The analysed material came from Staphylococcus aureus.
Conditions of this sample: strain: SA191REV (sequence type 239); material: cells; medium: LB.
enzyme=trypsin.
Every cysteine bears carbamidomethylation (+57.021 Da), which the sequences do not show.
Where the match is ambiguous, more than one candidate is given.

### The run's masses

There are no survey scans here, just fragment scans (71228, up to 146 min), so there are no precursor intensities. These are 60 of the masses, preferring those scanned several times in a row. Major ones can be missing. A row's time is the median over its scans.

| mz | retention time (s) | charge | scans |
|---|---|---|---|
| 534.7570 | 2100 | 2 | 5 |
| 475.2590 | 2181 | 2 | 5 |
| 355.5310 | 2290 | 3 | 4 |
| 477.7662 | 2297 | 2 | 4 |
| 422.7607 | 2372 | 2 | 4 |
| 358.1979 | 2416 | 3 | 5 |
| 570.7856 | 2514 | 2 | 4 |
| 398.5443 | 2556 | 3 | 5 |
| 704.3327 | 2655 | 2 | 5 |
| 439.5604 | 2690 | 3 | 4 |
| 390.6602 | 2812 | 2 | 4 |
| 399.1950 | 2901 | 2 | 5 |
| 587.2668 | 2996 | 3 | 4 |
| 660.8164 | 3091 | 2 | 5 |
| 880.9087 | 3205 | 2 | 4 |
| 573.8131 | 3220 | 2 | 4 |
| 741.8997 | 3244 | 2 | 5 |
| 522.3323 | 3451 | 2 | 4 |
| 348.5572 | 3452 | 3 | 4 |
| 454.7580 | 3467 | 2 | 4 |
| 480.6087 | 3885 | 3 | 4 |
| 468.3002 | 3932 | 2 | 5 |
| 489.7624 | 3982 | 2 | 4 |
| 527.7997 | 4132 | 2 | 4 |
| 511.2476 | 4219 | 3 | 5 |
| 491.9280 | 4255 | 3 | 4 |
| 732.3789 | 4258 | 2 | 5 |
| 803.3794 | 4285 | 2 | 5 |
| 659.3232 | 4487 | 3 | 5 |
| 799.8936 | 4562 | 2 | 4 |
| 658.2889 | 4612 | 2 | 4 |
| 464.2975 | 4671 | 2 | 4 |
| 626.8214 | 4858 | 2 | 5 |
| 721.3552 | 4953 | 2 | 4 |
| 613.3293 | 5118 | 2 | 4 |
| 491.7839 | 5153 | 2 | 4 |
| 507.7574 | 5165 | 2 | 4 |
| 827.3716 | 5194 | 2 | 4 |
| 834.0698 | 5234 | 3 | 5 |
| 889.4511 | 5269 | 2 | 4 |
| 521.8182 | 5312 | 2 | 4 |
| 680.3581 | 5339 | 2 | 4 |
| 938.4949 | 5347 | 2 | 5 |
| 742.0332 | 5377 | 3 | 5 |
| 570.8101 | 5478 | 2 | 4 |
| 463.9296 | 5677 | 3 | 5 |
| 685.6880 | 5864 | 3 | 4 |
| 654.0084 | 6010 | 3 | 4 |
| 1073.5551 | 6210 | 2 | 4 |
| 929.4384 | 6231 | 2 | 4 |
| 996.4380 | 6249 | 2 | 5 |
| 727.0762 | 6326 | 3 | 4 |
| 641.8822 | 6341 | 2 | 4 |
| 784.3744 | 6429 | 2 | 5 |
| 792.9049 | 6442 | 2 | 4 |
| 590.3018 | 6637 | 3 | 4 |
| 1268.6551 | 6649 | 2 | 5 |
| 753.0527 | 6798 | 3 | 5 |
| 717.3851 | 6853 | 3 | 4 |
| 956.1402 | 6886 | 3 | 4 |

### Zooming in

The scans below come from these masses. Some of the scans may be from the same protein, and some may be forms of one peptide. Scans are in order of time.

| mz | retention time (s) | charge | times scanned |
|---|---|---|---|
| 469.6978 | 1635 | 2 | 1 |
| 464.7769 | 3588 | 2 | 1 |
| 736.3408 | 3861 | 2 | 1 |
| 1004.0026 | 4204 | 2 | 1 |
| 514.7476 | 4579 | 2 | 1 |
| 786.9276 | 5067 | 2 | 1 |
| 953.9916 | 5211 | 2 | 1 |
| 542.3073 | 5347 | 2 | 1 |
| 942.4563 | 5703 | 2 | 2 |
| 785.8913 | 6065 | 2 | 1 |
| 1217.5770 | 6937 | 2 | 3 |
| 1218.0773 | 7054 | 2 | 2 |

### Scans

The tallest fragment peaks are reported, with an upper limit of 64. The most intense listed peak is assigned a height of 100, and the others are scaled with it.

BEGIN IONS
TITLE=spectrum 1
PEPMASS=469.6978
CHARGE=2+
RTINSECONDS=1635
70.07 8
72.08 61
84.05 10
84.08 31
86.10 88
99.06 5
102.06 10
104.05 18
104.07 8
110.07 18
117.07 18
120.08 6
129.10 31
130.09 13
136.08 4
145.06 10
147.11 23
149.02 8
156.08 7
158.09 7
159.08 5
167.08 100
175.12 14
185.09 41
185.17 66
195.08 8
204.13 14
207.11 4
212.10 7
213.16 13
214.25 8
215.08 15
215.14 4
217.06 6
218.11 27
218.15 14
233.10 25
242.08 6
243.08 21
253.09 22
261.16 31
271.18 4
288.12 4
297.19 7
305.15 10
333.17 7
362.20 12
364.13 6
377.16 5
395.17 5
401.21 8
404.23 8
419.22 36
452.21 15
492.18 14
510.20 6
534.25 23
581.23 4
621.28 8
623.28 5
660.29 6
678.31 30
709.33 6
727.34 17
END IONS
Rank 1: EMGSDGTGGK
Conf.: near certain, 99%
Annotated peaks: imm(E-H2O) 84.05 | imm(K-NH3) 84.08 | a1 102.06 | imm(M) 104.05 | y1-H2O 129.10 | y1-NH3 130.09 | y1 147.11 | y2 204.13 | a2 233.10 | b2-H2O 243.08 | y3 261.16 | y4 362.20 | y5-H2O 401.21 | y5 419.22 | y6 534.25 | y7 621.28 | y8-H2O 660.29 | y8 678.31

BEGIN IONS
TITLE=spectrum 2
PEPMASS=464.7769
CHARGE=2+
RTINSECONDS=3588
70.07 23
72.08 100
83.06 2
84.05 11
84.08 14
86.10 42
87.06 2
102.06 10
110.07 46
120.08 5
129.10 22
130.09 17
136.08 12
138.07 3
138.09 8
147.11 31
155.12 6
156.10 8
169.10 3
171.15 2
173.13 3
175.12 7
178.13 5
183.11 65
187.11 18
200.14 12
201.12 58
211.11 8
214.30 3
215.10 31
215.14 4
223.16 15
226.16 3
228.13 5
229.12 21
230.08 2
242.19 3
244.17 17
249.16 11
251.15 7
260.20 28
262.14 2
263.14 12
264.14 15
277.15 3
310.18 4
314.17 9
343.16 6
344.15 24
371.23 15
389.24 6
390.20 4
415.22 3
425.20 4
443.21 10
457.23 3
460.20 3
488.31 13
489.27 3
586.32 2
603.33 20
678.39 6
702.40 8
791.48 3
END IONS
Rank 1: NILVVGADK
Conf.: likely, 65%
Annotated peaks: imm(V) 72.08 | imm(K-NH3) 84.08 | imm(L/I) 86.10 | a1 87.06 | y1-H2O 129.10 | y1-NH3 130.09 | y1 147.11 | a2 200.14 | b2-NH3 211.11 | b2 228.13 | y2 262.14 | internal VGAD 343.16 | y4 390.20 | y5 489.27

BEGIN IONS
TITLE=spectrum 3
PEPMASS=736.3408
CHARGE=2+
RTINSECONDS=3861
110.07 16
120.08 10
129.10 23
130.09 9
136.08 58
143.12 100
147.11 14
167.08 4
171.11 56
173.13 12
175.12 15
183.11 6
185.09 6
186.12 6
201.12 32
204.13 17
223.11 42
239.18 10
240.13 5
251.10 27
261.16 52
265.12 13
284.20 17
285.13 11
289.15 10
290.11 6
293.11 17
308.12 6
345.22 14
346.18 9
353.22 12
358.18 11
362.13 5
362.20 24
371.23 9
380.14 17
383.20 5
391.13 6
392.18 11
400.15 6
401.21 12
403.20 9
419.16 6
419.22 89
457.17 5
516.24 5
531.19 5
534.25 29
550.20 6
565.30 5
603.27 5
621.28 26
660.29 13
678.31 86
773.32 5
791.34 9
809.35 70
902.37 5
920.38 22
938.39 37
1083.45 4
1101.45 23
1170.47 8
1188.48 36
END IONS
Against scan 1, this peptide measures about 533.29 Da heavier. Recurring here: that scan's y1, y2, y3, y4, y5, y6, y7 and y8.
Rank 1: GIISYEMGSDGTGGK
Conf.: near certain, 99%
Annotated peaks: y1-H2O 129.10 | y1-NH3 130.09 | imm(Y) 136.08 | a2 143.12 | y1 147.11 | b2 171.11 | internal IS-CO 173.13 | internal IS-H2O 183.11 | y2-H2O 186.12 | internal IS 201.12 | y2 204.13 | internal SY-CO 223.11 | internal SY 251.10 | y3 261.16 | internal YE-CO 265.12 | b3 284.20 | internal YE 293.11 | b4-H2O 353.22 | internal SYE-H2O 362.13 | y4 362.20 | b4 371.23 | internal SYE 380.14 | internal MGSD 391.13 | y5-H2O 401.21 | y5 419.22 | y6-H2O 516.24 | y6 534.25 | y7-H2O 603.27 | y7 621.28 | y8-H2O 660.29 | y8 678.31 | y9-H2O 791.34 | y9 809.35 | y10-H2O 920.38 | y10 938.39 | y11-H2O 1083.45 | y11 1101.45 | y12-H2O 1170.47 | y12 1188.48

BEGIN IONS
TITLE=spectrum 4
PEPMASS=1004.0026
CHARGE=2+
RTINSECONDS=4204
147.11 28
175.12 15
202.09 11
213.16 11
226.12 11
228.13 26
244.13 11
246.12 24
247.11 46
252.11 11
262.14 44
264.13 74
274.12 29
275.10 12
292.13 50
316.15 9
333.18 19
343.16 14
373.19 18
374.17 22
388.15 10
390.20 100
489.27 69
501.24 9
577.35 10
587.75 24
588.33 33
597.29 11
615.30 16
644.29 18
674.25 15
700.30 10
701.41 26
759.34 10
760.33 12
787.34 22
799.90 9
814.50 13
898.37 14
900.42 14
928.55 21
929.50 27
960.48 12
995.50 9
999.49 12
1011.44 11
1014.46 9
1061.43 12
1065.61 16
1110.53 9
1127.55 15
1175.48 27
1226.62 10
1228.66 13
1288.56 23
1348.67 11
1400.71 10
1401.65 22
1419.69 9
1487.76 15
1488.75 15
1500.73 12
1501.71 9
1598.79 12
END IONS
Rank 1: QYVQSGDYHNILVVGADK selected as M+1
Conf.: near certain, 99%
Annotated peaks: y1 147.11 | internal LV 213.16 | internal VQ 228.13 | y2-H2O 244.13 | internal HN 252.11 | y2 262.14 | a2 264.13 | b2-H2O 274.12 | b2-NH3 275.10 | b2 292.13 | y3-NH3 316.15 | y3 333.18 | internal VGAD 343.16 | b3-H2O 373.19 | b3-NH3 374.17 | internal QSGD 388.15 | y4 390.20 | y5 489.27 | b4-H2O 501.24 | b10-H2O(2+) 587.75 | y6 588.33 | b11-H2O(2+) 644.29 | y7 701.41 | b7-H2O 760.33 | b14-H2O(2+) 799.90 | y8 814.50 | y9 928.55 | b9-NH3 1061.43 | y10 1065.61 | b10-NH3 1175.48 | y11 1228.66 | b11-NH3 1288.56 | y13 1400.71 | b12-NH3 1401.65 | y14 1487.76 | y14 M+1 1488.75 | b14-H2O 1598.79

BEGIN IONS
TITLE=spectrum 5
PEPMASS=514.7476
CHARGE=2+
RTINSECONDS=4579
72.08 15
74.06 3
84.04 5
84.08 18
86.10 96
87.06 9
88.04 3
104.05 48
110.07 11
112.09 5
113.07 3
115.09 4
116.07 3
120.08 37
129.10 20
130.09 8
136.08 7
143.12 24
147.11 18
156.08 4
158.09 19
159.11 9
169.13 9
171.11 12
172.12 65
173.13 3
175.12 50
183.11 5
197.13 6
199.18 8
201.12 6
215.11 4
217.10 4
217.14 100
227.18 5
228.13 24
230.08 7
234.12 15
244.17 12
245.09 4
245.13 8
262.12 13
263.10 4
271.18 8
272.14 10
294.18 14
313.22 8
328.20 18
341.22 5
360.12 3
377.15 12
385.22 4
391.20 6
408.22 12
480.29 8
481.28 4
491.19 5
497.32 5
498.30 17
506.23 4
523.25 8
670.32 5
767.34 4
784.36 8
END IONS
Rank 1: MINFDNFK
Conf.: near certain, 99%
Annotated peaks: imm(K-NH3) 84.08 | imm(L/I) 86.10 | imm(N) 87.06 | imm(D) 88.04 | imm(M) 104.05 | imm(F) 120.08 | y1-H2O 129.10 | y1-NH3 130.09 | y1 147.11 | a2 217.14 | internal IN 228.13 | internal DN 230.08 | internal NF-CO 234.12 | b2 245.13 | internal NF 262.12 | internal FD 263.10 | y2 294.18 | internal NFD 377.15 | y3-NH3 391.20 | y3 408.22 | internal NFDN 491.19 | y4 523.25 | y5 670.32 | y6-NH3 767.34 | y6 784.36

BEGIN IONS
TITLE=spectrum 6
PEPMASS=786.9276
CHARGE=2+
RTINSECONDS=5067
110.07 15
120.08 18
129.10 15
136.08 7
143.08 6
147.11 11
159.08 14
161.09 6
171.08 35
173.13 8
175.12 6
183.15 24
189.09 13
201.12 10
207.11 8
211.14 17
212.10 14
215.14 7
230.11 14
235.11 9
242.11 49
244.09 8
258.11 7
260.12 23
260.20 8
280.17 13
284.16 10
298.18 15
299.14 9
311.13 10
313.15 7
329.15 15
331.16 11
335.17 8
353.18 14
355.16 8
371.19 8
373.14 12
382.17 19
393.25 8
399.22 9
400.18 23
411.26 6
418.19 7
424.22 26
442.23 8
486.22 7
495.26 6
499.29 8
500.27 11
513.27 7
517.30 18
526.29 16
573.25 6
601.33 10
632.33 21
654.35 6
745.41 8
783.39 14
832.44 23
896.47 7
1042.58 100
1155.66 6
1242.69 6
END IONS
Rank 1: TSAASIPLSIDQELK
Conf.: near certain, 99%
Annotated peaks: y1-H2O 129.10 | internal AA 143.08 | y1 147.11 | internal SA 159.08 | a2 161.09 | b2-H2O 171.08 | internal SI-CO 173.13 | internal IP-CO 183.15 | b2 189.09 | internal SI 201.12 | internal IP 211.14 | internal SAA-H2O 212.10 | internal SAA 230.11 | b3-H2O 242.11 | internal DQ 244.09 | internal QE 258.11 | b3 260.12 | y2 260.20 | internal SIP-H2O 280.17 | internal SIP 298.18 | b4-H2O 313.15 | b4 331.16 | internal QEL-H2O 353.18 | internal QEL 371.19 | internal DQE 373.14 | b5-H2O 400.18 | internal SIPL 411.26 | b5 418.19 | internal IDQE 486.22 | y4-H2O 499.29 | y4-NH3 500.27 | b6-H2O 513.27 | y4 517.30 | internal PLSID 526.29 | y5 632.33 | internal PLSIDQ 654.35 | y6 745.41 | y7 832.44 | y9 1042.58 | y10 1155.66 | y11 1242.69

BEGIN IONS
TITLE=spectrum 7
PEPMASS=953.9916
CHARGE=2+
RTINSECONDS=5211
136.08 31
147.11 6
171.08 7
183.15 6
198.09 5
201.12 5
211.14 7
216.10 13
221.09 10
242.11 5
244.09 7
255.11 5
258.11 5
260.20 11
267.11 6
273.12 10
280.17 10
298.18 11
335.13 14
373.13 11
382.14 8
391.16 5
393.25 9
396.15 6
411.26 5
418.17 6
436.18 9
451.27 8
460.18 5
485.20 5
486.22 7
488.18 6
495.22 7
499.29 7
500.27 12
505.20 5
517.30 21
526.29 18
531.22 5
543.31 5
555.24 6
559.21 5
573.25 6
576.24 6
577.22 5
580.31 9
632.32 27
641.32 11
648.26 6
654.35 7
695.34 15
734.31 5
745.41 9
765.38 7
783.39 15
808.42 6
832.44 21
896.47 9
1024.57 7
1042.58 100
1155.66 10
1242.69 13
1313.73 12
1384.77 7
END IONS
Compared with scan 6, the neutral mass is about 334.13 Da heavier. Recurring here: that scan's y2, y4, y5, y6, y7, y9, y10 and y11.
Rank 1: YGNTSAASIPLSIDQELK
Conf.: near certain, 99%
Annotated peaks: imm(Y) 136.08 | y1 147.11 | internal IP-CO 183.15 | internal NT-H2O 198.09 | internal SI 201.12 | internal IP 211.14 | internal NT 216.10 | b2 221.09 | internal DQ 244.09 | internal GNT-H2O 255.11 | internal QE 258.11 | y2 260.20 | internal GNT 273.12 | internal SIP-H2O 280.17 | internal SIP 298.18 | b3 335.13 | internal DQE 373.13 | internal SIPL 411.26 | b4-H2O 418.17 | b4 436.18 | internal IDQE 486.22 | y4-H2O 499.29 | y4-NH3 500.27 | b5-H2O 505.20 | y4 517.30 | internal PLSID 526.29 | b6-H2O 576.24 | b6-NH3 577.22 | y5 632.32 | b7-NH3 648.26 | internal PLSIDQ 654.35 | b8-H2O 734.31 | y6 745.41 | y7 832.44 | y9-H2O 1024.57 | y9 1042.58 | y10 1155.66 | y11 1242.69 | y12 1313.73 | y13 1384.77

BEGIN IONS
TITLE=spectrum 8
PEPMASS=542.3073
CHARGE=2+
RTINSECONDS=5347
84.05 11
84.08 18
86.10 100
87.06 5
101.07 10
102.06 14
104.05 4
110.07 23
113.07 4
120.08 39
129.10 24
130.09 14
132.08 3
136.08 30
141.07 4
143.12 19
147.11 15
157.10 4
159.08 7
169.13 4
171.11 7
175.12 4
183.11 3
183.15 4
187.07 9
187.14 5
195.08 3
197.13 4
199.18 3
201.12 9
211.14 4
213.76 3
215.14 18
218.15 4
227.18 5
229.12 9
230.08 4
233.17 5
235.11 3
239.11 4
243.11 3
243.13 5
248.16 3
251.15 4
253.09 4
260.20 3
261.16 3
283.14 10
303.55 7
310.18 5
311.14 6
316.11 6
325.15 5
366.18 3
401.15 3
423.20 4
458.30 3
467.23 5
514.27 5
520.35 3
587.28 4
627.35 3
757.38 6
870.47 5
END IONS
Rank 1: LETLLGFYK
Conf.: near certain, 98%
Annotated peaks: imm(E-H2O) 84.05 | imm(K-NH3) 84.08 | imm(L/I) 86.10 | imm(E) 102.06 | imm(F) 120.08 | y1-H2O 129.10 | y1-NH3 130.09 | imm(Y) 136.08 | internal LG-CO 143.12 | y1 147.11 | internal LG 171.11 | internal LL-CO 199.18 | a2 215.14 | internal LL 227.18 | b2 243.13 | internal FY-CO 283.14 | y2 310.18 | internal FY 311.14 | y4 514.27 | y5 627.35

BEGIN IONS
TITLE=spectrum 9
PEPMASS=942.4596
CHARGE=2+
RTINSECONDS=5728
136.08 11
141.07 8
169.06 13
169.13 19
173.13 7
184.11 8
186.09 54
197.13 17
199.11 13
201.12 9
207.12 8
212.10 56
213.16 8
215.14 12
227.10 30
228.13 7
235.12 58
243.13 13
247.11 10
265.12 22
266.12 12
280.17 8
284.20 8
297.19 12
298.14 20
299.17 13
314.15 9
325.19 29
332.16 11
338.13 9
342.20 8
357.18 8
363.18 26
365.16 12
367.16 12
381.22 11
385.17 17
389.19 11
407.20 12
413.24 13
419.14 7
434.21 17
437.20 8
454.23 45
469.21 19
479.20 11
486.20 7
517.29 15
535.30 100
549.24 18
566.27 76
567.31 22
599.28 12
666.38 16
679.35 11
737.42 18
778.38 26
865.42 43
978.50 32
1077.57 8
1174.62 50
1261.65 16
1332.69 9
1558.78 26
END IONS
Rank 1: ANLTSDDIDLFIPHQAN
Conf.: very likely, 90%
Annotated peaks: b2-NH3 169.06 | b2 186.09 | b3 299.17 | y3-H2O 314.15 | y3 332.16 | y4 469.21 | y5-NH3 549.24 | y5 566.27 | y6 679.35

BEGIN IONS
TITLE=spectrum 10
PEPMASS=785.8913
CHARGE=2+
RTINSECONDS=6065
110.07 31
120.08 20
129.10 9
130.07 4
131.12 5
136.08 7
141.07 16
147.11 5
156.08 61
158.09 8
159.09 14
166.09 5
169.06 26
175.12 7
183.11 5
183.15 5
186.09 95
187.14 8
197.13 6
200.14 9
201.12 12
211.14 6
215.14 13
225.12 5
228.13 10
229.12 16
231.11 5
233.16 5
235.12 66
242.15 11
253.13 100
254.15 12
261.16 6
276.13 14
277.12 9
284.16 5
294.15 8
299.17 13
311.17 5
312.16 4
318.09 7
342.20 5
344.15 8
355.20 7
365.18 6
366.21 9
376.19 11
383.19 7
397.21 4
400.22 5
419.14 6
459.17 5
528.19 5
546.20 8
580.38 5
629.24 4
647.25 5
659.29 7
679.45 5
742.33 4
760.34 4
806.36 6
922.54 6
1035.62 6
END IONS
Against scan 9, the neutral mass is about 313.14 Da lighter. Shared peaks include that scan's b2 and b3. Moved by the same mass: that scan's y4 to 156.08 (y1 here), y5 to 253.13 (y2 here), y6 to 366.21 (y3 here).
Rank 1: ANLTSDDIDLFIPH
Conf.: likely, 80%
Annotated peaks: imm(H) 110.07 | imm(F) 120.08 | y1 156.08 | a2 158.09 | b2-NH3 169.06 | internal IP-CO 183.15 | b2 186.09 | internal LT-CO 187.14 | internal LT-H2O 197.13 | internal NL-CO 200.14 | internal DI-CO 201.12 | internal IP 211.14 | internal LT 215.14 | internal NL 228.13 | internal DI 229.12 | internal LF-CO 233.16 | y2-H2O 235.12 | y2 253.13 | internal LF 261.16 | b3 299.17 | internal SDD 318.09 | internal IDL 342.20 | internal DDI 344.15 | y3 366.21 | internal DLF 376.19 | b4-NH3 383.19 | b4 400.22 | internal TSDD 419.14 | internal DDID 459.17

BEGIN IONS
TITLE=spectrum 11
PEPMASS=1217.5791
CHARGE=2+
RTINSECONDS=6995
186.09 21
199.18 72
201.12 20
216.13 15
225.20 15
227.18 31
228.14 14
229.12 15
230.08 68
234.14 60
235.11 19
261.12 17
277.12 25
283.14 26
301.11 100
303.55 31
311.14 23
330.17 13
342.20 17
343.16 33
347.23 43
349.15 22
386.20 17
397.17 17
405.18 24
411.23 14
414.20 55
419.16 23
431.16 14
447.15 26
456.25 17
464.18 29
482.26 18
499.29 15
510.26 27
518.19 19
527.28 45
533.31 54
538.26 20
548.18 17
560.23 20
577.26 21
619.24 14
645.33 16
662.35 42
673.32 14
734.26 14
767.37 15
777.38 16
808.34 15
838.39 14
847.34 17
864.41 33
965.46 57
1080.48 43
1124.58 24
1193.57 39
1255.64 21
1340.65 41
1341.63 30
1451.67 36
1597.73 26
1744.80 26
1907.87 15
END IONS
Rank 1: IIDNAYFEQFLDTSDEWISK
Conf.: near certain, 99%
Annotated peaks: internal NA 186.09 | a2 199.18 | internal IS 201.12 | y2-H2O 216.13 | b2 227.18 | internal ID 229.12 | internal DN 230.08 | y2 234.14 | internal AY 235.11 | internal FE 277.12 | internal YF-CO 283.14 | internal DNA 301.11 | internal YF 311.14 | internal LDT 330.17 | b3 342.20 | internal IDN 343.16 | y3 347.23 | internal NAY 349.15 | internal FEQ 405.18 | internal IDNA 414.20 | internal DEW 431.16 | b4 456.25 | internal DNAY 464.18 | a5 499.29 | b5-NH3 510.26 | internal SDEW 518.19 | b5 527.28 | y4 533.31 | y5-NH3 645.33 | y5 662.35 | b6-NH3 673.32 | y6 777.38 | y7 864.41 | y8 965.46 | y9 1080.48 | y10 1193.57 | y11 1340.65 | b12-H2O 1451.67 | y13 1597.73 | y14 1744.80 | y15 1907.87

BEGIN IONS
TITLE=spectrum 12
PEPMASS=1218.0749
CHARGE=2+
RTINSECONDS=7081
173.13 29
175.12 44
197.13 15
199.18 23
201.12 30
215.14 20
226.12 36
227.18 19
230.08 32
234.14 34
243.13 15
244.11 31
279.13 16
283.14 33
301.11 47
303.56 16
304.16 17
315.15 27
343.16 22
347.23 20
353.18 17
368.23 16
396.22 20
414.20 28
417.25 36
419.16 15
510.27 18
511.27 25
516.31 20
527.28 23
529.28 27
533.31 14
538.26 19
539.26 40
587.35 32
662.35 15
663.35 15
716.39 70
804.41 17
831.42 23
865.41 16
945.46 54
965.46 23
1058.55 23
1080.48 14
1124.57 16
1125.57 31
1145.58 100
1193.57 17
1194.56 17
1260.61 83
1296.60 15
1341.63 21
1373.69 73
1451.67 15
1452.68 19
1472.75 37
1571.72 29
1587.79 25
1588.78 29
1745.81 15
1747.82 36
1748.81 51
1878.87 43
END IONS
Rank 1: IIDNAYFEQFLDTSDEWISK selected as M+1
Conf.: toss-up, 45%
Other contenders: IIDNAYFEQ(+0.98)FLDTSDEWISK, long shot, 30%
A deamidated peptide is hard to tell from a heavier isotope of the unmodified one.
Annotated peaks for the first candidate: a2 199.18 | b2 227.18 | y2 234.14 | y3 347.23 | b5 527.28 | y4 533.31 | y5 662.35 | y5 M+1 663.35 | y8 965.46 | y9 1080.48 | y10 1193.57 | y10 M+1 1194.56 | b12-H2O 1451.67 | b12-NH3 1452.68

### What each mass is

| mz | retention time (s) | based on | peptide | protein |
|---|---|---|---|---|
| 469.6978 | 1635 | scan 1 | EMGSDGTGGK | fabH |
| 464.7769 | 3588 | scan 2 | NILVVGADK (uncertain) | fabH, if the peptide is right |
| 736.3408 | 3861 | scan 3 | GIISYEMGSDGTGGK | fabH |
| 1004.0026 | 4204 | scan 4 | QYVQSGDYHNILVVGADK selected as M+1 | fabH |
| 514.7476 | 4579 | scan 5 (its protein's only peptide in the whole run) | MINFDNFK | Nitrate reductase molybdenum cofactor assembly chaperone (A0A5S9EUH4) (rests on one peptide) |
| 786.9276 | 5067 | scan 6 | TSAASIPLSIDQELK | fabH |
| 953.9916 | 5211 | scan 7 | YGNTSAASIPLSIDQELK | fabH |
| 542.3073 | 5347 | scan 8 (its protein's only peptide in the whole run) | LETLLGFYK | sarX (rests on one peptide) |
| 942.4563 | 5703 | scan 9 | ANLTSDDIDLFIPHQAN | fabH |
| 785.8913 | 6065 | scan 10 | ANLTSDDIDLFIPH (uncertain) | fabH, if the peptide is right |
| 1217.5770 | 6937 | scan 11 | IIDNAYFEQFLDTSDEWISK | fabH |
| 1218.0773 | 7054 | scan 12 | IIDNAYFEQFLDTSDEWISK selected as M+1 (only a guess) | fabH, if the peptide is right |

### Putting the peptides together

- Scans 1, 3, 4, 6, 7, 9 and 11: 7 peptides of Beta-ketoacyl-[acyl-carrier-protein] synthase III (fabH, P68795). These scans cover residues 16-35, 124-141, 174-188, 225-241 and 266-283 of its 313 residues. Scans 2, 10 and 12 may belong here too.